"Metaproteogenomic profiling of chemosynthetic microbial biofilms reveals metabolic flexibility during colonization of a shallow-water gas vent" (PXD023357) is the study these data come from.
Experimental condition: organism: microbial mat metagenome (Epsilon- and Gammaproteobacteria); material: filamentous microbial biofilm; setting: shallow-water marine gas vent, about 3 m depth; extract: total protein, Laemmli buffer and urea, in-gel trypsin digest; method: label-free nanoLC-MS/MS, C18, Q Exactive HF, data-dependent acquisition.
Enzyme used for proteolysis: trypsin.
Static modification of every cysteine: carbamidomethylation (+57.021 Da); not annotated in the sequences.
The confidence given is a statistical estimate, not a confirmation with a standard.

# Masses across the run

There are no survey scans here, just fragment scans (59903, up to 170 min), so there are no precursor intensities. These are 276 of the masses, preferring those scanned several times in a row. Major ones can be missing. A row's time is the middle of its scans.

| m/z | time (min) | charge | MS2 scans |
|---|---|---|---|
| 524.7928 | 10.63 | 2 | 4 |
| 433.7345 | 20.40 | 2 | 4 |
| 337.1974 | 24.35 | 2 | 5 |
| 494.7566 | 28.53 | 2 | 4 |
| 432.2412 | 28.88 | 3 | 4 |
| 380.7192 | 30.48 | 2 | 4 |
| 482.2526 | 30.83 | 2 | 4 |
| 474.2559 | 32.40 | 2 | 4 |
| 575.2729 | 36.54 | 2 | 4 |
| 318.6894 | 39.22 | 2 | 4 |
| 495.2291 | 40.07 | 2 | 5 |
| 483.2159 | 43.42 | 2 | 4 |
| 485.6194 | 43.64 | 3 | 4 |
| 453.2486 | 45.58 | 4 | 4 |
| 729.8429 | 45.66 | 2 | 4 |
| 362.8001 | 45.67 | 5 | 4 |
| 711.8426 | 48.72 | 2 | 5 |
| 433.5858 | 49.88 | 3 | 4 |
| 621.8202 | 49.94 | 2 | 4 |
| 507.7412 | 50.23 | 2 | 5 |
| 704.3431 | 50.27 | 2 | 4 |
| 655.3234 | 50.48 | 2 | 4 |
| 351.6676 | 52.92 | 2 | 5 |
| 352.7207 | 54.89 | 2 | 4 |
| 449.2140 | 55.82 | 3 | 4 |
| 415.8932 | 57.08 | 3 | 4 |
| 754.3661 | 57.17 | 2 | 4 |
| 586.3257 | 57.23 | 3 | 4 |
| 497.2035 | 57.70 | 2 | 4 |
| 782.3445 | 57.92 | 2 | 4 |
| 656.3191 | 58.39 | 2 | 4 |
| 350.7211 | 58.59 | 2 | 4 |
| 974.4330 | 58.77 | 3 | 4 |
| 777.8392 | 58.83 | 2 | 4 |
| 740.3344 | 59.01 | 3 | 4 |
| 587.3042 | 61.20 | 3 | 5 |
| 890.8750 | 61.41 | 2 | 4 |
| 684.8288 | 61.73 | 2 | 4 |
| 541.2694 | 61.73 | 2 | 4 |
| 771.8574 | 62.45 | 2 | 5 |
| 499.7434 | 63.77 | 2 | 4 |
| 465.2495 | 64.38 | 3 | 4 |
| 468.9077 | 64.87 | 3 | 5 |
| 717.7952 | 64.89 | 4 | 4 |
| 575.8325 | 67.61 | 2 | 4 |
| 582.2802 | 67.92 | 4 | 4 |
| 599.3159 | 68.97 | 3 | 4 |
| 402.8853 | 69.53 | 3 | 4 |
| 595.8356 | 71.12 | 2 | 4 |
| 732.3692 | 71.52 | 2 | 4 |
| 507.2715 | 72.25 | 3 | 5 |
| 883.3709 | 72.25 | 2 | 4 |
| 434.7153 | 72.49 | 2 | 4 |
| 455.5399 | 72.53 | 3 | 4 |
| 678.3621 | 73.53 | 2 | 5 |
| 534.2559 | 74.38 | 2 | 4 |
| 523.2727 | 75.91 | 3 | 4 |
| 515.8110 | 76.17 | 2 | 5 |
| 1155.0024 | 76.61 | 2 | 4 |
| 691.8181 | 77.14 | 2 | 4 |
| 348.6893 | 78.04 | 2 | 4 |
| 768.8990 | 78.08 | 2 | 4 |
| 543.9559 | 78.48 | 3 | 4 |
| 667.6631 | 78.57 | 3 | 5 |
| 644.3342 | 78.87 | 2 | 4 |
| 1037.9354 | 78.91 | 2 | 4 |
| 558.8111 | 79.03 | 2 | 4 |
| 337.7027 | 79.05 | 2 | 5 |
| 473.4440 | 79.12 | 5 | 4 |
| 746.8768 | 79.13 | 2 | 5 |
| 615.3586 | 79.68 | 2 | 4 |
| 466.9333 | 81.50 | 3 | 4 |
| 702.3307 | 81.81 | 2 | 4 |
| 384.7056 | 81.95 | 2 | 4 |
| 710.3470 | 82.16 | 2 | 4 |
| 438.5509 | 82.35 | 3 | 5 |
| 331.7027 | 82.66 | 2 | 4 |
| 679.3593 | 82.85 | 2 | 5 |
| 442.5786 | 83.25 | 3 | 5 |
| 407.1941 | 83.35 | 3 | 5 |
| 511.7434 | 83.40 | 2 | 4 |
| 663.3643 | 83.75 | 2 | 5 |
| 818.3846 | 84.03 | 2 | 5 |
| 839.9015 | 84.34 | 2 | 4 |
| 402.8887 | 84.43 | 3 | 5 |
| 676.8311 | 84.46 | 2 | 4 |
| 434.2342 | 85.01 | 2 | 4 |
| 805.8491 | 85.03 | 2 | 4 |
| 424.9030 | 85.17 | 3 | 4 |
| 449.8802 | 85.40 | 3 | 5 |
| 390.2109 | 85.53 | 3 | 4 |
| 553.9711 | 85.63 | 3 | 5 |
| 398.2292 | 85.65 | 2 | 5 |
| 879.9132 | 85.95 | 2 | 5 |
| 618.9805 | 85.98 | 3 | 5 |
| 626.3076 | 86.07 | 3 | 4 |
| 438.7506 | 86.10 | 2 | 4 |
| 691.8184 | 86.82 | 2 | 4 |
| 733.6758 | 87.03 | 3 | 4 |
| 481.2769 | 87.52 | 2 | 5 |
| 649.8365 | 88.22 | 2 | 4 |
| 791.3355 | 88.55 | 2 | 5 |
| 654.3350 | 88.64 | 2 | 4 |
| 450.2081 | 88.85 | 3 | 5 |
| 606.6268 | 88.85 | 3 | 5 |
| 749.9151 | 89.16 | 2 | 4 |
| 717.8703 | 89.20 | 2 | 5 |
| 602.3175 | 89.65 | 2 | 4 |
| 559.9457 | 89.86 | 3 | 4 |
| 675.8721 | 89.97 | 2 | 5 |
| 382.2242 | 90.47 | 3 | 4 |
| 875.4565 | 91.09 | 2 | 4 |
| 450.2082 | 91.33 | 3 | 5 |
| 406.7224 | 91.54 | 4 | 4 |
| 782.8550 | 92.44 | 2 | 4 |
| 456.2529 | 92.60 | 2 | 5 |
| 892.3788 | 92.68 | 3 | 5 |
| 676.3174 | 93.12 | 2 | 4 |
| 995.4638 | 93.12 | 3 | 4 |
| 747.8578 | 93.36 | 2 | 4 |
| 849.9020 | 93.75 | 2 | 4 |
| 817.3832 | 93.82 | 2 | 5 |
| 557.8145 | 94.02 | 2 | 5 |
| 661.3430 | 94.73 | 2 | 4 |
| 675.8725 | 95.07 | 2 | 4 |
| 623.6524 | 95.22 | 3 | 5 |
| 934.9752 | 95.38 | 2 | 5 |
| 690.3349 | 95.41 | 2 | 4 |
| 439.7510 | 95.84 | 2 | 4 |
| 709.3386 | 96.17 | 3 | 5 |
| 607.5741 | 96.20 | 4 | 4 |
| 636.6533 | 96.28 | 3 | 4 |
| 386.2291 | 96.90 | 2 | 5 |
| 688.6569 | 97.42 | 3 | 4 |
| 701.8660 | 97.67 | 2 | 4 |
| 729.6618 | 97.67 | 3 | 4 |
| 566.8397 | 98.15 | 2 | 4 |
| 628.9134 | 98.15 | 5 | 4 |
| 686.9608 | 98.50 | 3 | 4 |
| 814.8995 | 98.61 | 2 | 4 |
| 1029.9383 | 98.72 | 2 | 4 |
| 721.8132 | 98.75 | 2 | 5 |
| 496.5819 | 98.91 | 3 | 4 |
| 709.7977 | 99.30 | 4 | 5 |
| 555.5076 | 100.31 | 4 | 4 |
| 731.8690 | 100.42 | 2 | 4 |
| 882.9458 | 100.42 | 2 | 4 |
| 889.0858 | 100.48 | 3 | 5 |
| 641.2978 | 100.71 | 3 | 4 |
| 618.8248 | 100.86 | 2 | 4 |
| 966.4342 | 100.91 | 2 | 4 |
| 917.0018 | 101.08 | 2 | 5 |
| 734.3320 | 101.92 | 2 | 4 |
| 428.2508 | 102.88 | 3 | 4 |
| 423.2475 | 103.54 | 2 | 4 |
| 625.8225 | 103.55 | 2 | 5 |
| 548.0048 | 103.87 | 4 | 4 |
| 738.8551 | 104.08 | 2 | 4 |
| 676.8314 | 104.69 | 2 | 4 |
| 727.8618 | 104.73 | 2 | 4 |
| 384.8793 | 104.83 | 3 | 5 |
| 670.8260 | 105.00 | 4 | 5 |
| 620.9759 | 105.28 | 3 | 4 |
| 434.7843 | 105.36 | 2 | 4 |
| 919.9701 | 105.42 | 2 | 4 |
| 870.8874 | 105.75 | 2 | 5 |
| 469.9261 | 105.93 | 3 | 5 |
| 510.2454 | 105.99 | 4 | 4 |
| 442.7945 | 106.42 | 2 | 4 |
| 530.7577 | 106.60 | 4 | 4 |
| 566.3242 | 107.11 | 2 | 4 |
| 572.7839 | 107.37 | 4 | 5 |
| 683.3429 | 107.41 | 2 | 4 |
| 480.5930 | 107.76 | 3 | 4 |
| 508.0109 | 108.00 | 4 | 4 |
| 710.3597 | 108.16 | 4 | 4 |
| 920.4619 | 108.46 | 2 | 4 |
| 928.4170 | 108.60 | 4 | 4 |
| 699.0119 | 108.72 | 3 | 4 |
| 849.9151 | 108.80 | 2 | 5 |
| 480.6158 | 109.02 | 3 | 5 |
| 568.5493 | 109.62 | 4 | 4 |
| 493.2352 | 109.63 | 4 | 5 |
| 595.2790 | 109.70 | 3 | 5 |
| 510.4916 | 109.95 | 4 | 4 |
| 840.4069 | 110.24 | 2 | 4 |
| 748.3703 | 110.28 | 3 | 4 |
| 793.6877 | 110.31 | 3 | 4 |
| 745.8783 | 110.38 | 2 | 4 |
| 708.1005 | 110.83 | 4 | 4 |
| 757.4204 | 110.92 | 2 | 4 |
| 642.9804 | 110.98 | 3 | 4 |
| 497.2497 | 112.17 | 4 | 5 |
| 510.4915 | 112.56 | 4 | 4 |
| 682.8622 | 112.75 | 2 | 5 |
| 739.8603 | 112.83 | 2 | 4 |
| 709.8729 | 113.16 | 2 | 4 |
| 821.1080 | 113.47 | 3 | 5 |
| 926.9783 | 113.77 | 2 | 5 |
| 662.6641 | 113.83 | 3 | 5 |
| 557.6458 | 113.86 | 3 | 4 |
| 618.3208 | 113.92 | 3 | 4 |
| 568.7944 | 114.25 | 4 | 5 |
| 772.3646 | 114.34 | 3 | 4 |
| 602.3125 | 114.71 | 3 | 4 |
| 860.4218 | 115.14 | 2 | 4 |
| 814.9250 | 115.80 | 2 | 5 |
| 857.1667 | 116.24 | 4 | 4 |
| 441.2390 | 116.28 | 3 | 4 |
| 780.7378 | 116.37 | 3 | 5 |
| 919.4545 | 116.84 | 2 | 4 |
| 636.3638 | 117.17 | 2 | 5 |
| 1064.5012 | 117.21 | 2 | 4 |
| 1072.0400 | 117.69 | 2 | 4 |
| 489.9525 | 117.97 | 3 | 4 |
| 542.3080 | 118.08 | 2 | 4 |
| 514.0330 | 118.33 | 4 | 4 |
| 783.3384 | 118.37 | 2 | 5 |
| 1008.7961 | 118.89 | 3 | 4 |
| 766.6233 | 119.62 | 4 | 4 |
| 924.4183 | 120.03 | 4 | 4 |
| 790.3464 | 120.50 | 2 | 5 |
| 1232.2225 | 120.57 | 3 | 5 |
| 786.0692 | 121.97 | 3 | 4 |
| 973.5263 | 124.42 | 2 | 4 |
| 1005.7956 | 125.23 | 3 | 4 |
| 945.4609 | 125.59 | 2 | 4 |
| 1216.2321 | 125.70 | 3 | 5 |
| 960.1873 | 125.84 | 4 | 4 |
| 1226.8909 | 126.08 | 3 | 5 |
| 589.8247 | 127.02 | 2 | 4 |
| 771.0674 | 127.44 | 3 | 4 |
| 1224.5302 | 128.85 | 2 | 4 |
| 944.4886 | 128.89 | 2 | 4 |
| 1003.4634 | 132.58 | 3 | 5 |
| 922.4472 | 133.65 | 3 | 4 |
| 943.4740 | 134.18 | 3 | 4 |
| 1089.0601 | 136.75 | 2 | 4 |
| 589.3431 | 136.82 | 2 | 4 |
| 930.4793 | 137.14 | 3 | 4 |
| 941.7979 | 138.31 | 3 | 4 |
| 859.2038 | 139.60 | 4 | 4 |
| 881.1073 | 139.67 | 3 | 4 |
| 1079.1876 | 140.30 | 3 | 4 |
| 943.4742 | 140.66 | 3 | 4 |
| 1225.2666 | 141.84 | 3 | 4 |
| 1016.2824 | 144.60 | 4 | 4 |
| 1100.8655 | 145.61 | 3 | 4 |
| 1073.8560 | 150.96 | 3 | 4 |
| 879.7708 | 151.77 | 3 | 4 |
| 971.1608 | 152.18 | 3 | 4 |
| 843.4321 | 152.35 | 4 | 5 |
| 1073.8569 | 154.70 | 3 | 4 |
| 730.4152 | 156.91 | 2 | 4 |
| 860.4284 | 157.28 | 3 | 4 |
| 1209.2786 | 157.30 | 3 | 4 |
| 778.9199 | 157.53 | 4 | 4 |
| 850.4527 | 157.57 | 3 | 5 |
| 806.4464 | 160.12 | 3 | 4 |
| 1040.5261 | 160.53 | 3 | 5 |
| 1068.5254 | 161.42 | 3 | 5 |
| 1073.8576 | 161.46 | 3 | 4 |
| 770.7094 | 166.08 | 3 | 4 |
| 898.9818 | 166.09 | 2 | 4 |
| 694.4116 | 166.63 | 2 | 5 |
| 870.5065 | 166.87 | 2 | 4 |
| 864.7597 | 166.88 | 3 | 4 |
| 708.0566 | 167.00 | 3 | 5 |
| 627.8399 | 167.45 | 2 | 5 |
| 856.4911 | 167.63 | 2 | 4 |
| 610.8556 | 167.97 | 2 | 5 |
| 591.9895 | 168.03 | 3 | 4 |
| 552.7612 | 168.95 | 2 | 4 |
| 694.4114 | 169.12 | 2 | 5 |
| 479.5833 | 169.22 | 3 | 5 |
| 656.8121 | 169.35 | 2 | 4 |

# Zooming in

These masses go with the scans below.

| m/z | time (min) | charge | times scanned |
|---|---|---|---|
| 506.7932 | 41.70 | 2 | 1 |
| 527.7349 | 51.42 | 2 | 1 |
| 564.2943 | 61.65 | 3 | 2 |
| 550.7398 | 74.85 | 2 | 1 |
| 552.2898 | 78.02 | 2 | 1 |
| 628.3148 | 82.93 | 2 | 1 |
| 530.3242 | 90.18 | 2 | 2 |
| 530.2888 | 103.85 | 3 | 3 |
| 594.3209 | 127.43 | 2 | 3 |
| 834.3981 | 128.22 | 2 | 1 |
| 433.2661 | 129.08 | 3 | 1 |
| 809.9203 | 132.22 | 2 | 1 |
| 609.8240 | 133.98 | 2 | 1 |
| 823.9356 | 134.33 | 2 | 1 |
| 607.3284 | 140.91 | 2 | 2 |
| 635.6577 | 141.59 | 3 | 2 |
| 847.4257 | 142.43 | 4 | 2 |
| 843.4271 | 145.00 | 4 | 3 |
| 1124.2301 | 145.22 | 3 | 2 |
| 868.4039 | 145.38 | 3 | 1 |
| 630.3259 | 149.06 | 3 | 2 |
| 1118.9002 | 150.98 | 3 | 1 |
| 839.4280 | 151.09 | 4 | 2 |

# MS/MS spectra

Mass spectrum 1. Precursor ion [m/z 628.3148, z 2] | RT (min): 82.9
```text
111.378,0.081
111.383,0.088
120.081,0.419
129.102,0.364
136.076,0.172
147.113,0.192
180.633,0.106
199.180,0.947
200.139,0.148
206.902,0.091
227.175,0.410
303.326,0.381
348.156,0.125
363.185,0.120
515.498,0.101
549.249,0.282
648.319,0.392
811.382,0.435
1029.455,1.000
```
Ranked matches:
  ILSMYVGESEK, confident
Ion assignments: 147.113 -> y1 | 363.185 -> y3 | 549.249 -> y5 | 648.319 -> y6 | 811.382 -> y7 | 1029.455 -> y9 | 227.175 -> b2 | 129.102 -> y1-H2O | 199.180 -> a2 | 136.076 -> immonium Y

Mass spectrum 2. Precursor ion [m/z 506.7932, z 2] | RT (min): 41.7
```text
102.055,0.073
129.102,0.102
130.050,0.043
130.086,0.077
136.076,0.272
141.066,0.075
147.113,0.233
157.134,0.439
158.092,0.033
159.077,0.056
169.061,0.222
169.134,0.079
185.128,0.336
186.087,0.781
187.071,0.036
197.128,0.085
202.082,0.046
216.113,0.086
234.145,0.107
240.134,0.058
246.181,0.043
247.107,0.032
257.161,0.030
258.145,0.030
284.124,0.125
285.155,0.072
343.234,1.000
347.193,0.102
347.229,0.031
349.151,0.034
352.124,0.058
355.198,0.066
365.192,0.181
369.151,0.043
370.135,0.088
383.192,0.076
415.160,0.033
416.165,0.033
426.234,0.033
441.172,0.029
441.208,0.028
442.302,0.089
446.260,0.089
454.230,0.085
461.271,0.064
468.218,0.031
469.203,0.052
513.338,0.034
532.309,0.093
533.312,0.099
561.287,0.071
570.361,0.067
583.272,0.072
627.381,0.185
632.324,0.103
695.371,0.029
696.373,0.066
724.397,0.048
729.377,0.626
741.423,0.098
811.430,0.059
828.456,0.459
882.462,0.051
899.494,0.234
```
Ranked matches:
  IASNGGAVPVK, confident
Ion assignments: 147.113 -> y1 | 246.181 -> y2 | 343.234 -> y3 | 442.302 -> y4 | 513.338 -> y5 | 570.361 -> y6 | 627.381 -> y7 | 741.423 -> y8 | 828.456 -> y9 | 899.494 -> y10 | 185.128 -> b2 | 129.102 -> y1-H2O | 130.086 -> y1-NH3 | 724.397 -> y8-NH3 | 811.430 -> y9-NH3 | 882.462 -> y10-NH3 | 157.134 -> a2 | 141.066 -> AS-H2O internal | 159.077 -> AS internal | 169.134 -> VP-CO internal | 186.087 -> GGA internal | 197.128 -> VP internal | 202.082 -> SN internal | 285.155 -> GGAV internal

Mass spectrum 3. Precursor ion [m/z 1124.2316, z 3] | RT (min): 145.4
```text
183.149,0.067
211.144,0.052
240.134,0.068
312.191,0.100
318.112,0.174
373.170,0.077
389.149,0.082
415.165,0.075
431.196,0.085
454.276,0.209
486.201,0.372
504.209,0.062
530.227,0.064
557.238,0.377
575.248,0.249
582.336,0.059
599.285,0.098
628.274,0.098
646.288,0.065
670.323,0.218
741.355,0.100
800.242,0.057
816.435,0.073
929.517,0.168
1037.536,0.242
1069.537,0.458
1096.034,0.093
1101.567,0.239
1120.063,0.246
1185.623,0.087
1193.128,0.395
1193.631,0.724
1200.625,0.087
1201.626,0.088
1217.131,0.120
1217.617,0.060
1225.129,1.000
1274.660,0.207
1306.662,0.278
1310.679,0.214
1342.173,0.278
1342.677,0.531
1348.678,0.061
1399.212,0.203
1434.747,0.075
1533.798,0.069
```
Ranked matches:
  ASVDMAIAYPITPQSEVM[+15.9949]HLVGDIYAQGHIK, probable
Ion assignments: 454.276 -> y4 | 582.336 -> y5 | 816.435 -> y7 | 929.517 -> y8 | 1101.567 -> y10 | 1200.625 -> y11 | 1069.537 -> y19++ | 1120.063 -> y20++ | 1225.129 -> y22++ | 1306.662 -> y23++ | 1342.173 -> y24++ | 373.170 -> b4 | 504.209 -> b5 | 575.248 -> b6 | 1037.536 -> y19-CH4SO++ | 1193.128 -> y22-CH4SO++ | 1274.660 -> y23-CH4SO++ | 240.134 -> b3-H2O | 486.201 -> b5-H2O | 557.238 -> b6-H2O | 670.323 -> b7-H2O | 741.355 -> b8-H2O | 183.149 -> PI-CO internal | 211.144 -> PI internal | 312.191 -> PIT internal | 318.112 -> DMA internal | 431.196 -> DMAI internal | 1193.631 -> y22-CH4SO++ isotope | 1201.626 -> y11 isotope | 1342.677 -> y24++ isotope

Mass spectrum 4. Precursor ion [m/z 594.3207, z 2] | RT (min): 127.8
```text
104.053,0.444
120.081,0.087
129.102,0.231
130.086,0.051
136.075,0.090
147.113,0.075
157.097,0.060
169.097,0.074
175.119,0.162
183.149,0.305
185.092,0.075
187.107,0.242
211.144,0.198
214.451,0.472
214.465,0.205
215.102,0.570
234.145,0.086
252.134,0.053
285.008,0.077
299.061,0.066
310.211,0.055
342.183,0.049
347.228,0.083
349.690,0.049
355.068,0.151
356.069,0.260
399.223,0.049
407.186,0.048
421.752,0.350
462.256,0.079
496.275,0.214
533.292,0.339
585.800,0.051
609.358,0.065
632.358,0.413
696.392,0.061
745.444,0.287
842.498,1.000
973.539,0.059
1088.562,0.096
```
Ranked matches:
  VDMPLVADLSK, confident
Ion assignments: 147.113 -> y1 | 234.145 -> y2 | 347.228 -> y3 | 462.256 -> y4 | 533.292 -> y5 | 632.358 -> y6 | 745.444 -> y7 | 842.498 -> y8 | 421.752 -> y8++ | 973.539 -> y9 | 1088.562 -> y10 | 215.102 -> b2 | 129.102 -> y1-H2O | 130.086 -> y1-NH3 | 187.107 -> a2 | 183.149 -> PL-CO internal | 211.144 -> PL internal | 310.211 -> PLV internal | 342.183 -> MPL internal | 399.223 -> LVAD internal | 496.275 -> PLVAD internal | 609.358 -> PLVADL internal | 104.053 -> immonium M

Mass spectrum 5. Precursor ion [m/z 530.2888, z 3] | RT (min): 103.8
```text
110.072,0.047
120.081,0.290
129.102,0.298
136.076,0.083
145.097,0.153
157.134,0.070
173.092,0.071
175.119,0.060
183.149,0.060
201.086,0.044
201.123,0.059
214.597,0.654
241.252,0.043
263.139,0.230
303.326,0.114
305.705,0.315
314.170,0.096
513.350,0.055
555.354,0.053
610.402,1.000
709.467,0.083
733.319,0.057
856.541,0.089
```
Ranked matches:
  TANM[+15.9949]ADIFVPLKPR, probable
Ion assignments: 175.119 -> y1 | 513.350 -> y4 | 610.402 -> y5 | 305.705 -> y5++ | 709.467 -> y6 | 856.541 -> y7 | 173.092 -> b2 | 733.319 -> b7 | 145.097 -> a2 | 120.081 -> immonium F

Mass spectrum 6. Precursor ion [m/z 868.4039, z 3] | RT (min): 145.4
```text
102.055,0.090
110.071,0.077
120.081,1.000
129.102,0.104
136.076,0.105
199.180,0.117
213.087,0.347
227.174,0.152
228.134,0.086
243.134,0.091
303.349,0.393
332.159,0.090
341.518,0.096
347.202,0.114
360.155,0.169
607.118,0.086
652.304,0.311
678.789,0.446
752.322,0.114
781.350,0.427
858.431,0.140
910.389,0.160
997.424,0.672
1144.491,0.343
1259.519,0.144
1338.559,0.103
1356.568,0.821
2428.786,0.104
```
Ranked matches:
  LLNPDFSAIEFPDFSDTSEMATR, probable
Ion assignments: 347.202 -> y3 | 910.389 -> y8 | 997.424 -> y9 | 1144.491 -> y10 | 1259.519 -> y11 | 1356.568 -> y12 | 678.789 -> y12++ | 752.322 -> y13++ | 227.174 -> b2 | 858.431 -> b8 | 1338.559 -> y12-H2O | 199.180 -> a2 | 213.087 -> PD internal | 228.134 -> LN internal | 243.134 -> IE internal | 360.155 -> PDF internal | 102.055 -> immonium E | 120.081 -> immonium F

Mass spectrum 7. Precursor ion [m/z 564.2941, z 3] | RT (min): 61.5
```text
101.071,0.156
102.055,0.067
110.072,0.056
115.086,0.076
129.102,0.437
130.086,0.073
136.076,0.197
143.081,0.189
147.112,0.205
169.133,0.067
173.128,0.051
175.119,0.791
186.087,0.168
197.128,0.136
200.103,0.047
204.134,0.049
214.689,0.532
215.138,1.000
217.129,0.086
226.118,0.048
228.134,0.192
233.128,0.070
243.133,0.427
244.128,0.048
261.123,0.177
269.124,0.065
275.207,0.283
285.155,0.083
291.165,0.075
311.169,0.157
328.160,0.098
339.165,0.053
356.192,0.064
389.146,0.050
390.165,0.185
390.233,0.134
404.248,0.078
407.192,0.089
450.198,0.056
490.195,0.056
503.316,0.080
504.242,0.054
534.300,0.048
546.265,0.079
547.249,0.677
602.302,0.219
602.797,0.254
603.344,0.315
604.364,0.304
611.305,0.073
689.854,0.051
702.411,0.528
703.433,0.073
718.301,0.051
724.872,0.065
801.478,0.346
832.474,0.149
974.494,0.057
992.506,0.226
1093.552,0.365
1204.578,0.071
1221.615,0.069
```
Ranked matches:
  LEAGVQTCEVTLDKK, confident
Ion assignments: 147.112 -> y1 | 275.207 -> y2 | 390.233 -> y3 | 503.316 -> y4 | 604.364 -> y5 | 703.433 -> y6 | 832.474 -> y7 | 992.506 -> y8 | 1093.552 -> y9 | 1221.615 -> y10 | 611.305 -> y10++ | 724.872 -> y13++ | 243.133 -> b2 | 129.102 -> y1-H2O | 130.086 -> y1-NH3 | 974.494 -> y8-H2O | 1204.578 -> y10-NH3 | 602.302 -> y10-H2O++ | 602.797 -> y10-NH3++ | 215.138 -> a2 | 228.134 -> AGV internal | 285.155 -> GVQ internal | 356.192 -> AGVQ internal | 389.146 -> CEV internal | 490.195 -> TCEV internal | 101.071 -> immonium Q | 102.055 -> immonium E

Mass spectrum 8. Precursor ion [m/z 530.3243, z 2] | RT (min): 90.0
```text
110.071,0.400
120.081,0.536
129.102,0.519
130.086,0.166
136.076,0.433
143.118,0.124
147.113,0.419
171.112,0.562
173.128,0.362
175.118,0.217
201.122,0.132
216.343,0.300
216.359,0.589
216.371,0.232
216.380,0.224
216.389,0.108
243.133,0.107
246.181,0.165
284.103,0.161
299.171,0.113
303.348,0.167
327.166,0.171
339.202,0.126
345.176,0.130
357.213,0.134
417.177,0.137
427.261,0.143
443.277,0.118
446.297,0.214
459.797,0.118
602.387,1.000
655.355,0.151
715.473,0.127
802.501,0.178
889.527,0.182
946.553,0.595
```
Ranked matches:
  LGSSIGVSIVK, confident
Ion assignments: 147.113 -> y1 | 246.181 -> y2 | 446.297 -> y4 | 602.387 -> y6 | 715.473 -> y7 | 802.501 -> y8 | 889.527 -> y9 | 946.553 -> y10 | 171.112 -> b2 | 345.176 -> b4 | 129.102 -> y1-H2O | 130.086 -> y1-NH3 | 327.166 -> b4-H2O | 143.118 -> a2 | 173.128 -> SI-CO internal | 201.122 -> SI internal | 357.213 -> SIGV internal

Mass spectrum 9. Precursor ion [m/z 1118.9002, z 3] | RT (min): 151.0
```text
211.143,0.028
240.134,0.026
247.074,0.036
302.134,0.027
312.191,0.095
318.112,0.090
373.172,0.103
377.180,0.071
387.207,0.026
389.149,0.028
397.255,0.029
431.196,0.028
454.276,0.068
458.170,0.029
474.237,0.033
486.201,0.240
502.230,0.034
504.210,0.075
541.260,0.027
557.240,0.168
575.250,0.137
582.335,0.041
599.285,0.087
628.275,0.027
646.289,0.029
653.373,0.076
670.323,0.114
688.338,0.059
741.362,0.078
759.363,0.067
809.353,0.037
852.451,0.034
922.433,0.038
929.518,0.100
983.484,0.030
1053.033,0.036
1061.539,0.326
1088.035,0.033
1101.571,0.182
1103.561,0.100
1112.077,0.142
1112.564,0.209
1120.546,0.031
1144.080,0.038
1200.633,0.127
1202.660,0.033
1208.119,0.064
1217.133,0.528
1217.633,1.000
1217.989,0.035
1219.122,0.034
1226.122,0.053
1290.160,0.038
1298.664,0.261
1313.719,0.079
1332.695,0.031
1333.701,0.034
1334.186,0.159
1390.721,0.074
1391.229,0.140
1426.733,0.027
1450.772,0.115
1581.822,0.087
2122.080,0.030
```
Against scan 3, the neutral mass is about 15.99 Da lighter. Recurring here: that scan's b4, b5, b6, y4, y5, y8, y10 and y11. Moved by the same mass, divided by the ion's charge: that scan's y19++ to 1061.539, y22++ to 1217.133, y23++ to 1298.664, y24++ to 1334.186.
Ranked matches:
  ASVDMAIAYPITPQSEVMHLVGDIYAQGHIK, confident
Ion assignments: 397.255 -> y3 | 454.276 -> y4 | 582.335 -> y5 | 653.373 -> y6 | 929.518 -> y8 | 1101.571 -> y10 | 1200.633 -> y11 | 1313.719 -> y12 | 1450.772 -> y13 | 1581.822 -> y14 | 2122.080 -> y19 | 1061.539 -> y19++ | 1217.133 -> y22++ | 1298.664 -> y23++ | 1334.186 -> y24++ | 1390.721 -> y25++ | 373.172 -> b4 | 504.210 -> b5 | 575.250 -> b6 | 688.338 -> b7 | 759.363 -> b8 | 922.433 -> b9 | 1053.033 -> y19-NH3++ | 1103.561 -> y20-NH3++ | 1208.119 -> y22-H2O++ | 1290.160 -> y23-NH3++ | 240.134 -> b3-H2O | 486.201 -> b5-H2O | 557.240 -> b6-H2O | 670.323 -> b7-H2O | 741.362 -> b8-H2O | 211.143 -> PI internal | 247.074 -> DM internal | 302.134 -> SVD internal | 312.191 -> PIT internal | 318.112 -> DMA internal | 387.207 -> MAIA internal | 431.196 -> DMAI internal | 541.260 -> PQSEV internal | 1217.633 -> y22++ isotope | 1391.229 -> y25++ isotope

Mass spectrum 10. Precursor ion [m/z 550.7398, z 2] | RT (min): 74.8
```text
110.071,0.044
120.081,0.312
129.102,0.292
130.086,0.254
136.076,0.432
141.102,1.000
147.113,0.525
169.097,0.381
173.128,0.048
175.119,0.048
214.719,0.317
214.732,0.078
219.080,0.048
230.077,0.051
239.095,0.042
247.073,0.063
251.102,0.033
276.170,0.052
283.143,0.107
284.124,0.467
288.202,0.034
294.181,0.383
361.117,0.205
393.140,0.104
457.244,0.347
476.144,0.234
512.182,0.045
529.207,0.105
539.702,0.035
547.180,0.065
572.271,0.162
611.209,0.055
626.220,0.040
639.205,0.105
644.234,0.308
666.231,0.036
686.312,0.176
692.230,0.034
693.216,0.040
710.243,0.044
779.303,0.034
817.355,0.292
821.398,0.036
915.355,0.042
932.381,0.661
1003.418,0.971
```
Ranked matches:
  PADMNDYFK, confident
Ion assignments: 147.113 -> y1 | 294.181 -> y2 | 457.244 -> y3 | 572.271 -> y4 | 686.312 -> y5 | 817.355 -> y6 | 932.381 -> y7 | 1003.418 -> y8 | 169.097 -> b2 | 284.124 -> b3 | 529.207 -> b5 | 644.234 -> b6 | 129.102 -> y1-H2O | 130.086 -> y1-NH3 | 276.170 -> y2-H2O | 915.355 -> y7-NH3 | 512.182 -> b5-NH3 | 626.220 -> b6-H2O | 141.102 -> a2 | 219.080 -> DM-CO internal | 230.077 -> ND internal | 247.073 -> DM internal | 361.117 -> DMN internal | 393.140 -> NDY internal | 476.144 -> DMND internal | 120.081 -> immonium F | 136.076 -> immonium Y

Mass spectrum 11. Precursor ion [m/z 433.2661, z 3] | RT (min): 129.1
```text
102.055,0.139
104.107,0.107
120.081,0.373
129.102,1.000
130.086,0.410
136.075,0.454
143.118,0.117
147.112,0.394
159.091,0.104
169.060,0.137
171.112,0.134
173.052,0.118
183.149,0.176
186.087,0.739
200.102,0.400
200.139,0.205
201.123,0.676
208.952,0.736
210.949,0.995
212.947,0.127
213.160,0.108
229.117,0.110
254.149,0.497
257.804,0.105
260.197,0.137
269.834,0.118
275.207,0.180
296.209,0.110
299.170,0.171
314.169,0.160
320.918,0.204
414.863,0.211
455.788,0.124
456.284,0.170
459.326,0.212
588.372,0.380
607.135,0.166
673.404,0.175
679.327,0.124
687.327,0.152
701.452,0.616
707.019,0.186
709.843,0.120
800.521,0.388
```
Ranked matches:
  ANIAQVIEALKK, confident
Ion assignments: 147.112 -> y1 | 275.207 -> y2 | 459.326 -> y4 | 588.372 -> y5 | 701.452 -> y6 | 800.521 -> y7 | 186.087 -> b2 | 299.170 -> b3 | 129.102 -> y1-H2O | 130.086 -> y1-NH3 | 455.788 -> y8-H2O++ | 456.284 -> y8-NH3++ | 169.060 -> b2-NH3 | 314.169 -> IEA internal | 102.055 -> immonium E

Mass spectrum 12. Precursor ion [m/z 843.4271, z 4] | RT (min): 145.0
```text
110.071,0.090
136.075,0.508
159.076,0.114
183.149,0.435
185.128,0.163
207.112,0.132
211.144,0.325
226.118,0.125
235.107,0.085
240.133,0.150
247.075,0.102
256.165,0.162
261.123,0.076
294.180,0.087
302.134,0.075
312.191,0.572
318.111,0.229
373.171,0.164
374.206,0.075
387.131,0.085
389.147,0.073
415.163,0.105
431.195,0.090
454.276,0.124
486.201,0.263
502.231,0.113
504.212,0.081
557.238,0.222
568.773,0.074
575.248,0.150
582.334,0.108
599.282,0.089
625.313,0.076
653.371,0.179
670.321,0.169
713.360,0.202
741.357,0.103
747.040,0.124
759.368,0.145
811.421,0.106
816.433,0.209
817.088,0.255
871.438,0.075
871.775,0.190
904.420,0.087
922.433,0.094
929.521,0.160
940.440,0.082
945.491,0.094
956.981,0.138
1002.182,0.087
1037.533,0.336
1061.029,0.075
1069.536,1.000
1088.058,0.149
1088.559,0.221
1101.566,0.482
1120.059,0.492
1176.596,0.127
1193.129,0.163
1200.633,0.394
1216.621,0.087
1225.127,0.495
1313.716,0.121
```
The same neutral mass as scan 3, at another charge and at about the same time. Recurring here: that scan's y5, y7, y8, y10, y11, y19++, y20++ and y22++.
Ranked matches:
  ASVDMAIAYPITPQSEVM[+15.9949]HLVGDIYAQGHIK, confident
Ion assignments: 454.276 -> y4 | 582.334 -> y5 | 653.371 -> y6 | 816.433 -> y7 | 929.521 -> y8 | 1101.566 -> y10 | 1200.633 -> y11 | 1313.716 -> y12 | 956.981 -> y17++ | 1069.536 -> y19++ | 713.360 -> y19+++ | 1120.059 -> y20++ | 747.040 -> y20+++ | 1176.596 -> y21++ | 1225.127 -> y22++ | 817.088 -> y22+++ | 871.438 -> y23+++ | 159.076 -> b2 | 373.171 -> b4 | 504.212 -> b5 | 575.248 -> b6 | 759.368 -> b8 | 922.433 -> b9 | 1037.533 -> y19-CH4SO++ | 1061.029 -> y19-NH3++ | 1088.058 -> y20-CH4SO++ | 1193.129 -> y22-CH4SO++ | 1216.621 -> y22-NH3++ | 240.133 -> b3-H2O | 486.201 -> b5-H2O | 557.238 -> b6-H2O | 670.321 -> b7-H2O | 741.357 -> b8-H2O | 904.420 -> b9-H2O | 183.149 -> PI-CO internal | 185.128 -> AI internal | 207.112 -> AY-CO internal | 211.144 -> PI internal | 226.118 -> PQ internal | 235.107 -> AY internal | 247.075 -> DM internal | 256.165 -> AIA internal | 261.123 -> YP internal | 294.180 -> PIT-H2O internal | 302.134 -> SVD internal | 312.191 -> PIT internal | 318.111 -> DMA internal | 374.206 -> YPI internal | 431.195 -> DMAI internal | 110.071 -> immonium H | 136.075 -> immonium Y | 871.775 -> y23+++ isotope | 1088.559 -> y20-CH4SO++ isotope

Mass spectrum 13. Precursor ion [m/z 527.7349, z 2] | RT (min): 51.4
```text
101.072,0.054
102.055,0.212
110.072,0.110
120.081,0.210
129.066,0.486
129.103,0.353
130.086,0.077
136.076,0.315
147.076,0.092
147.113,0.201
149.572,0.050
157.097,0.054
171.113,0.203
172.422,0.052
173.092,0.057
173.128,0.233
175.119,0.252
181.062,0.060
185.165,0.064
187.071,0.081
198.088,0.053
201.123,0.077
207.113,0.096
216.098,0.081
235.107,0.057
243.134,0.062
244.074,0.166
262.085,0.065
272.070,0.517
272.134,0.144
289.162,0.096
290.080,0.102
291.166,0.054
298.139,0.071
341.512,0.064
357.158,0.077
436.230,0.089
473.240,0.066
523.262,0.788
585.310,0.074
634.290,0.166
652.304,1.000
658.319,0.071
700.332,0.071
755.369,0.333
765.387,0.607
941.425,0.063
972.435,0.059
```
Ranked matches:
  ECIESFNR, confident
Ion assignments: 175.119 -> y1 | 289.162 -> y2 | 436.230 -> y3 | 523.262 -> y4 | 652.304 -> y5 | 765.387 -> y6 | 290.080 -> b2 | 272.134 -> y2-NH3 | 634.290 -> y5-H2O | 272.070 -> b2-H2O | 102.055 -> a1 | 262.085 -> a2 | 207.113 -> SF-CO internal | 235.107 -> SF internal | 243.134 -> IE internal | 120.081 -> immonium F

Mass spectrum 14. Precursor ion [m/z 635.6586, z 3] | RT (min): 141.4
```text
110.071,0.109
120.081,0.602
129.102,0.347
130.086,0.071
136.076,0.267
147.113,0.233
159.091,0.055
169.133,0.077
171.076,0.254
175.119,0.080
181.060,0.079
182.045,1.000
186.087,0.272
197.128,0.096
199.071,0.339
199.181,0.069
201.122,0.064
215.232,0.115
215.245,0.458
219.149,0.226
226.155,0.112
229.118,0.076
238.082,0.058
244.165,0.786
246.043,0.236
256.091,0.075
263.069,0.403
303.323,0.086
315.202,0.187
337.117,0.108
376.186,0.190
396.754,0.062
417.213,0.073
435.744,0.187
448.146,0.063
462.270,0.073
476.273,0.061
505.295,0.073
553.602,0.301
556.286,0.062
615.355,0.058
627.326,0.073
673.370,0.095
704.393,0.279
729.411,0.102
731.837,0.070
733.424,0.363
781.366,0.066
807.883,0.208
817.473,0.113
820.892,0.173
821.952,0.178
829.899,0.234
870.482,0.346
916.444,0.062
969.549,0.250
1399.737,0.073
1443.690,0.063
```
Ranked matches:
  DM[+15.9949]GQIDFIVHSIAFAPK, confident
Ion assignments: 147.113 -> y1 | 244.165 -> y2 | 315.202 -> y3 | 462.270 -> y4 | 733.424 -> y7 | 870.482 -> y8 | 435.744 -> y8++ | 969.549 -> y9 | 615.355 -> y11++ | 729.411 -> y13++ | 821.952 -> y15++ | 263.069 -> b2 | 448.146 -> b4 | 1443.690 -> b13 | 129.102 -> y1-H2O | 130.086 -> y1-NH3 | 226.155 -> y2-H2O | 476.273 -> y9-H2O++ | 199.071 -> b2-CH4SO | 256.091 -> b3-CH4SO | 376.186 -> IDF internal | 110.071 -> immonium H | 120.081 -> immonium F

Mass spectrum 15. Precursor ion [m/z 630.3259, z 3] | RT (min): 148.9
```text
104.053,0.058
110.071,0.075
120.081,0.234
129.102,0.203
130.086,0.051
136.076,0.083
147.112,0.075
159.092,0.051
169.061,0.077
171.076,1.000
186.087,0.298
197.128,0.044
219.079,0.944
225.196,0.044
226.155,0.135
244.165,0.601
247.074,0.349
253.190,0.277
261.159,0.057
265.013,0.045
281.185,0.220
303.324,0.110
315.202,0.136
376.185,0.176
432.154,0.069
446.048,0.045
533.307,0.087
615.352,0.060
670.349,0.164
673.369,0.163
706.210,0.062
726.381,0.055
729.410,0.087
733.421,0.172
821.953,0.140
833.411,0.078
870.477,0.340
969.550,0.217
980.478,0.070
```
Against scan 14, this peptide measures about 16.00 Da lighter. The peaks in common include scan 14's y2, y3, y7, y8, y9, y11++, y13++ and y15++. Shifted by that mass: that scan's b2 to 247.074, b4 to 432.154.
Ranked matches:
  DMGQIDFIVHSIAFAPK, confident
Ion assignments: 147.112 -> y1 | 244.165 -> y2 | 315.202 -> y3 | 533.307 -> y5 | 733.421 -> y7 | 870.477 -> y8 | 969.550 -> y9 | 615.352 -> y11++ | 729.410 -> y13++ | 821.953 -> y15++ | 247.074 -> b2 | 432.154 -> b4 | 129.102 -> y1-H2O | 130.086 -> y1-NH3 | 226.155 -> y2-H2O | 219.079 -> a2 | 186.087 -> GQ internal | 261.159 -> FI internal | 376.185 -> IDF internal | 104.053 -> immonium M | 110.071 -> immonium H | 120.081 -> immonium F

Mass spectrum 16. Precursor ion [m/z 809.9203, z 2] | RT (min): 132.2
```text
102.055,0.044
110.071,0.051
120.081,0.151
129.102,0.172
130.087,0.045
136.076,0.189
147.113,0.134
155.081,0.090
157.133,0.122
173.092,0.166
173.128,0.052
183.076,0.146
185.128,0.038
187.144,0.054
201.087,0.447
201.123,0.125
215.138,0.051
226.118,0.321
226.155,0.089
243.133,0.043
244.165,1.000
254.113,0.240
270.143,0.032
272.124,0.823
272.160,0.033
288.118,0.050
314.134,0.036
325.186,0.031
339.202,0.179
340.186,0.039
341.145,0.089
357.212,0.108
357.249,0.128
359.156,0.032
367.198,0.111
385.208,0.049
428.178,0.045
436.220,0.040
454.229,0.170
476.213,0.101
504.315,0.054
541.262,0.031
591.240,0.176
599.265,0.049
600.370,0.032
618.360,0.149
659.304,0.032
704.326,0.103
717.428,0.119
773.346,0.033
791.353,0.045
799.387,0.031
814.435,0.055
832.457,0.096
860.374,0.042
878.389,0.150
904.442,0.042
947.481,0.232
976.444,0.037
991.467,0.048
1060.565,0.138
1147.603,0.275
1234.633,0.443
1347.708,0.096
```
Ranked matches:
  EAALSSLDDVNFIPK, confident
Ion assignments: 147.113 -> y1 | 244.165 -> y2 | 357.249 -> y3 | 504.315 -> y4 | 618.360 -> y5 | 717.428 -> y6 | 832.457 -> y7 | 947.481 -> y8 | 1060.565 -> y9 | 1147.603 -> y10 | 1234.633 -> y11 | 1347.708 -> y12 | 201.087 -> b2 | 272.124 -> b3 | 385.208 -> b4 | 129.102 -> y1-H2O | 130.087 -> y1-NH3 | 226.155 -> y2-H2O | 183.076 -> b2-H2O | 254.113 -> b3-H2O | 367.198 -> b4-H2O | 454.229 -> b5-H2O | 541.262 -> b6-H2O | 102.055 -> a1 | 173.092 -> a2 | 357.212 -> a4 | 157.133 -> AL-CO internal | 173.128 -> LS-CO internal | 185.128 -> AL internal | 201.123 -> LS internal | 272.160 -> ALS internal | 476.213 -> DVNF internal | 120.081 -> immonium F

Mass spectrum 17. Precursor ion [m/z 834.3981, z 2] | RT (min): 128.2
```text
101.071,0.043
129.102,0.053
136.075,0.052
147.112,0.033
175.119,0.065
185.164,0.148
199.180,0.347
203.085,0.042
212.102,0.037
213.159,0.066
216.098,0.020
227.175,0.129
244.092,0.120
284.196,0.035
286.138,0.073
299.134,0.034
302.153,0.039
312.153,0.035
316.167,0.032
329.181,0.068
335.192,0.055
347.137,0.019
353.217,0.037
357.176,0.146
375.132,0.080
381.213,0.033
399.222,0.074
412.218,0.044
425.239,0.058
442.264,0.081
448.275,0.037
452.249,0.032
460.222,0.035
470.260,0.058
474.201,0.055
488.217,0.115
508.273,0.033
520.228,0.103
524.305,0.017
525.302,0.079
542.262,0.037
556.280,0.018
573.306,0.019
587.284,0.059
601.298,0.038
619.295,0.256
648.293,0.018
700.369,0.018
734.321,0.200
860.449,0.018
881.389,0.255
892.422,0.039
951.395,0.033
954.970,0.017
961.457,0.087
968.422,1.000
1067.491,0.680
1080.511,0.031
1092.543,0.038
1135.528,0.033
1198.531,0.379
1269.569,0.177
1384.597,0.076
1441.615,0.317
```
Ranked matches:
  LLGDAMVSFDVNCAR, confident
Ion assignments: 175.119 -> y1 | 520.228 -> y4 | 619.295 -> y5 | 734.321 -> y6 | 881.389 -> y7 | 968.422 -> y8 | 1067.491 -> y9 | 1198.531 -> y10 | 1269.569 -> y11 | 1384.597 -> y12 | 1441.615 -> y13 | 227.175 -> b2 | 284.196 -> b3 | 399.222 -> b4 | 470.260 -> b5 | 601.298 -> b6 | 700.369 -> b7 | 951.395 -> y8-NH3 | 381.213 -> b4-H2O | 452.249 -> b5-H2O | 199.180 -> a2 | 442.264 -> a5 | 573.306 -> a6 | 203.085 -> AM internal | 244.092 -> GDA internal | 286.138 -> LGD internal | 302.153 -> AMV internal | 357.176 -> LGDA internal | 375.132 -> GDAM internal

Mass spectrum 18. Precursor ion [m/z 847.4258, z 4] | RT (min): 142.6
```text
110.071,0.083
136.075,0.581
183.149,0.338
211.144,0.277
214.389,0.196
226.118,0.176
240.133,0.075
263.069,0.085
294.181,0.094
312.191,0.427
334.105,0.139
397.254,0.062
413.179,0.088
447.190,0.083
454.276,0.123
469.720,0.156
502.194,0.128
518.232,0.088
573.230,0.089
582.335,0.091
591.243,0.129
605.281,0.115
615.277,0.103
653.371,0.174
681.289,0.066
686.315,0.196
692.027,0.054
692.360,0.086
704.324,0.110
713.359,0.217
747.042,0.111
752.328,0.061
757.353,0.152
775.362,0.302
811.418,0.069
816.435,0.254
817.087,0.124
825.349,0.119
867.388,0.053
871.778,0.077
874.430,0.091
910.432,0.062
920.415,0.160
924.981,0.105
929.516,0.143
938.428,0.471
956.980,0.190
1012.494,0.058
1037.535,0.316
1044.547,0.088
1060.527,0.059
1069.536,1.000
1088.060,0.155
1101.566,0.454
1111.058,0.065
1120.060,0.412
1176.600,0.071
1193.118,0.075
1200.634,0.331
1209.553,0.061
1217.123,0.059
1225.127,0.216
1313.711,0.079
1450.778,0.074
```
Against scan 12, the neutral mass is about 15.99 Da heavier. The peaks in common include that scan's y17++, y19++, y19+++, y20++, y20+++, y21++, y22++ and y22+++. Shifted by that mass: that scan's b6 to 591.243, b8 to 775.362, b9 to 938.428.
Ranked matches:
  ASVDM[+15.9949]AIAYPITPQSEVM[+15.9949]HLVGDIYAQGHIK, confident
Ion assignments: 397.254 -> y3 | 454.276 -> y4 | 582.335 -> y5 | 653.371 -> y6 | 816.435 -> y7 | 929.516 -> y8 | 1044.547 -> y9 | 1101.566 -> y10 | 1200.634 -> y11 | 1313.711 -> y12 | 1450.778 -> y13 | 956.980 -> y17++ | 1069.536 -> y19++ | 713.359 -> y19+++ | 1120.060 -> y20++ | 747.042 -> y20+++ | 1176.600 -> y21++ | 1225.127 -> y22++ | 817.087 -> y22+++ | 591.243 -> b6 | 704.324 -> b7 | 775.362 -> b8 | 938.428 -> b9 | 924.981 -> y17-CH4SO++ | 1012.494 -> y18-NH3++ | 1037.535 -> y19-CH4SO++ | 1060.527 -> y19-H2O++ | 1088.060 -> y20-CH4SO++ | 1111.058 -> y20-H2O++ | 240.133 -> b3-H2O | 502.194 -> b5-H2O | 573.230 -> b6-H2O | 686.315 -> b7-H2O | 757.353 -> b8-H2O | 874.430 -> b9-CH4SO | 920.415 -> b9-H2O | 910.432 -> a9 | 183.149 -> PI-CO internal | 211.144 -> PI internal | 226.118 -> PQ internal | 263.069 -> DM[+15.9949] internal | 294.181 -> PIT-H2O internal | 312.191 -> PIT internal | 334.105 -> DM[+15.9949]A internal | 447.190 -> DM[+15.9949]AI internal | 110.071 -> immonium H | 136.075 -> immonium Y

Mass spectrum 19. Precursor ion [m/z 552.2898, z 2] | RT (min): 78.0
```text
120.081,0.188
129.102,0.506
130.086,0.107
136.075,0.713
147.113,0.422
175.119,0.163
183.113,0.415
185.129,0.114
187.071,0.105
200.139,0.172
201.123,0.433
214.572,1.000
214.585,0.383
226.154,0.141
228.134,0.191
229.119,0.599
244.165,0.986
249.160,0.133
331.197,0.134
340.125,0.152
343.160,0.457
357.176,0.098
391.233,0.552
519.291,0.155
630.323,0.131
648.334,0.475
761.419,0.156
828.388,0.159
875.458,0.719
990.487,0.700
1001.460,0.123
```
Ranked matches:
  IDNLEQFPK, confident
Ion assignments: 147.113 -> y1 | 244.165 -> y2 | 391.233 -> y3 | 519.291 -> y4 | 648.334 -> y5 | 761.419 -> y6 | 875.458 -> y7 | 990.487 -> y8 | 229.119 -> b2 | 343.160 -> b3 | 129.102 -> y1-H2O | 130.086 -> y1-NH3 | 226.154 -> y2-H2O | 630.323 -> y5-H2O | 201.123 -> a2 | 200.139 -> NL-CO internal | 228.134 -> NL internal | 357.176 -> NLE internal | 120.081 -> immonium F

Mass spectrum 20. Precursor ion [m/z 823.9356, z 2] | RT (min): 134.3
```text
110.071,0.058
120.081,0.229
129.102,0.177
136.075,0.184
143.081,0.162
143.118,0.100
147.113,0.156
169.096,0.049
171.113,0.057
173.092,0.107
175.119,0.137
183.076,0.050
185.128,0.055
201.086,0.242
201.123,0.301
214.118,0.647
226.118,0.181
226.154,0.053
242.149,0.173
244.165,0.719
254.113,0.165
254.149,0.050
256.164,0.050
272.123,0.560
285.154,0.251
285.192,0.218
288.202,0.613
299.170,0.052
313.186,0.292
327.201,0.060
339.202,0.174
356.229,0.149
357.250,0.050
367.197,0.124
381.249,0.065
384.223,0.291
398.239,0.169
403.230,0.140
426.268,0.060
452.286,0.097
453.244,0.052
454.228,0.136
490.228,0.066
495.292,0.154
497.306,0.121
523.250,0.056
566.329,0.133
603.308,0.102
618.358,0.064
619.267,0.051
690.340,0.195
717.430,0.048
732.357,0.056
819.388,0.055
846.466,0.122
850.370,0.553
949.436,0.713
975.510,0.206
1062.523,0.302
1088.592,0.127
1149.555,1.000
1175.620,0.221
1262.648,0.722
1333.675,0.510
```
Ranked matches: unknown

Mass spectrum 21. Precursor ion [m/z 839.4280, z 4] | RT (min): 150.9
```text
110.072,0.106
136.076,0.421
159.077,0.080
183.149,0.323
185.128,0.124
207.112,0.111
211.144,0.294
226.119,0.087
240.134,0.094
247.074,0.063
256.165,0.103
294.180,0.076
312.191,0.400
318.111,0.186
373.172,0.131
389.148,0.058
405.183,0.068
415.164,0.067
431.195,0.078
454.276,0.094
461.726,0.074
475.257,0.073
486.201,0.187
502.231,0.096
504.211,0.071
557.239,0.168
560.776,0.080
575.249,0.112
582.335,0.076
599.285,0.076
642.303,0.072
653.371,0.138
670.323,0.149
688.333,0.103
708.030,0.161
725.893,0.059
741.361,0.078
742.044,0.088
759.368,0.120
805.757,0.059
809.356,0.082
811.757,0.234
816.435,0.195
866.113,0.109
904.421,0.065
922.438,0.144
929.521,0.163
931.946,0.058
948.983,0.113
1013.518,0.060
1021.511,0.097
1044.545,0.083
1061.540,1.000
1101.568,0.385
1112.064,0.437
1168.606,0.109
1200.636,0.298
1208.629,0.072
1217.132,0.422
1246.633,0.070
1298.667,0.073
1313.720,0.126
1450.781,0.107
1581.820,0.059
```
The same neutral mass as scan 9, at another charge and at about the same time. The peaks in common include scan 9's y10, y11, y12, y13, y14, y19++, y22++ and y23++.
Ranked matches:
  ASVDMAIAYPITPQSEVMHLVGDIYAQGHIK, confident
Ion assignments: 454.276 -> y4 | 582.335 -> y5 | 653.371 -> y6 | 816.435 -> y7 | 929.521 -> y8 | 1044.545 -> y9 | 1101.568 -> y10 | 1200.636 -> y11 | 1313.720 -> y12 | 1450.781 -> y13 | 725.893 -> y13++ | 1581.820 -> y14 | 948.983 -> y17++ | 1061.540 -> y19++ | 708.030 -> y19+++ | 1112.064 -> y20++ | 1168.606 -> y21++ | 1217.132 -> y22++ | 811.757 -> y22+++ | 1298.667 -> y23++ | 866.113 -> y23+++ | 159.077 -> b2 | 373.172 -> b4 | 504.211 -> b5 | 575.249 -> b6 | 688.333 -> b7 | 759.368 -> b8 | 922.438 -> b9 | 1208.629 -> y22-NH3++ | 240.134 -> b3-H2O | 486.201 -> b5-H2O | 557.239 -> b6-H2O | 670.323 -> b7-H2O | 741.361 -> b8-H2O | 904.421 -> b9-H2O | 183.149 -> PI-CO internal | 185.128 -> AI internal | 211.144 -> PI internal | 226.119 -> PQ internal | 247.074 -> DM internal | 256.165 -> AIA internal | 294.180 -> PIT-H2O internal | 312.191 -> PIT internal | 318.111 -> DMA internal | 431.195 -> DMAI internal | 475.257 -> YPIT internal | 110.072 -> immonium H | 136.076 -> immonium Y

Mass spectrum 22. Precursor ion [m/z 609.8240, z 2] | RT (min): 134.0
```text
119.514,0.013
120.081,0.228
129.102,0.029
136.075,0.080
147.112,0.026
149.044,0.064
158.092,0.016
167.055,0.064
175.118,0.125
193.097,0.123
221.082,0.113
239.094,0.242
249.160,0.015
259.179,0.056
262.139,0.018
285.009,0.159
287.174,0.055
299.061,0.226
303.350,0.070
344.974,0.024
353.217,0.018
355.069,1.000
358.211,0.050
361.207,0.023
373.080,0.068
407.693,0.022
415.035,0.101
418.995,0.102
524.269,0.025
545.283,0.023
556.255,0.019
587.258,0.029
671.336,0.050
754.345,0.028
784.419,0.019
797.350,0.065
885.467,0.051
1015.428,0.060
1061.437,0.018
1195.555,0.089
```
Ranked matches:
  GYLTIFYVDK, confident
Ion assignments: 147.112 -> y1 | 262.139 -> y2 | 361.207 -> y3 | 524.269 -> y4 | 671.336 -> y5 | 784.419 -> y6 | 885.467 -> y7 | 129.102 -> y1-H2O | 193.097 -> a2 | 120.081 -> immonium F | 136.075 -> immonium Y

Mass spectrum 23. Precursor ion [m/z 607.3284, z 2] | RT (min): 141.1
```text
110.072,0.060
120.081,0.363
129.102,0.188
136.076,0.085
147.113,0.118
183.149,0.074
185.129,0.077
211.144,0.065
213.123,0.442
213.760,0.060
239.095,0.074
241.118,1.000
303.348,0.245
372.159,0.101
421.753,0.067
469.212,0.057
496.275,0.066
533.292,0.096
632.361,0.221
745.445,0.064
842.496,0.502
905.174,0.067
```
Compared with scan 4, the neutral mass is about 26.02 Da heavier. Shared peaks include that scan's y1, y5, y6, y7, y8 and y8++. Moved by the same mass: that scan's b2 to 241.118.
Ranked matches:
  [+26.0157]-VDMPLVADLSK, probable
Ion assignments: 147.113 -> y1 | 533.292 -> y5 | 632.361 -> y6 | 745.445 -> y7 | 842.496 -> y8 | 421.753 -> y8++ | 241.118 -> b2 | 372.159 -> b3 | 469.212 -> b4 | 129.102 -> y1-H2O | 213.123 -> a2 | 183.149 -> PL-CO internal | 211.144 -> PL internal | 496.275 -> PLVAD internal

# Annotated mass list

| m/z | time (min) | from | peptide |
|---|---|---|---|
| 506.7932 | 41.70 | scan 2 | IASNGGAVPVK |
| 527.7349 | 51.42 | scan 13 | ECIESFNR |
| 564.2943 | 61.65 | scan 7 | LEAGVQTCEVTLDKK |
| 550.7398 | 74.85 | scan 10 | PADMNDYFK |
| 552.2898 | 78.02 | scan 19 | IDNLEQFPK |
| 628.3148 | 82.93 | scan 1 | ILSMYVGESEK |
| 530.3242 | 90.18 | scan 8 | LGSSIGVSIVK |
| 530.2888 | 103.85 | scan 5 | TANM[+15.9949]ADIFVPLKPR |
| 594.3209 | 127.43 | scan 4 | VDMPLVADLSK |
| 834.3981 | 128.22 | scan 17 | LLGDAMVSFDVNCAR |
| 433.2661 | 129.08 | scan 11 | ANIAQVIEALKK |
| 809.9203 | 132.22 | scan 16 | EAALSSLDDVNFIPK |
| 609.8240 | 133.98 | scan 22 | GYLTIFYVDK |
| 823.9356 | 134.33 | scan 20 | not assigned |
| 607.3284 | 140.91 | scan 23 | [+26.0157]-VDMPLVADLSK |
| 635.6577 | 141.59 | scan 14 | DM[+15.9949]GQIDFIVHSIAFAPK |
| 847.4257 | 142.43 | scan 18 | ASVDM[+15.9949]AIAYPITPQSEVM[+15.9949]HLVGDIYAQGHIK |
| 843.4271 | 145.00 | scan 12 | ASVDMAIAYPITPQSEVM[+15.9949]HLVGDIYAQGHIK |
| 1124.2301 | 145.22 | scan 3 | ASVDMAIAYPITPQSEVM[+15.9949]HLVGDIYAQGHIK |
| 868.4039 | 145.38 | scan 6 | LLNPDFSAIEFPDFSDTSEMATR |
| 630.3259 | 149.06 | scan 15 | DMGQIDFIVHSIAFAPK |
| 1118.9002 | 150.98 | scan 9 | ASVDMAIAYPITPQSEVMHLVGDIYAQGHIK |
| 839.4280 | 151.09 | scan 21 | ASVDMAIAYPITPQSEVMHLVGDIYAQGHIK |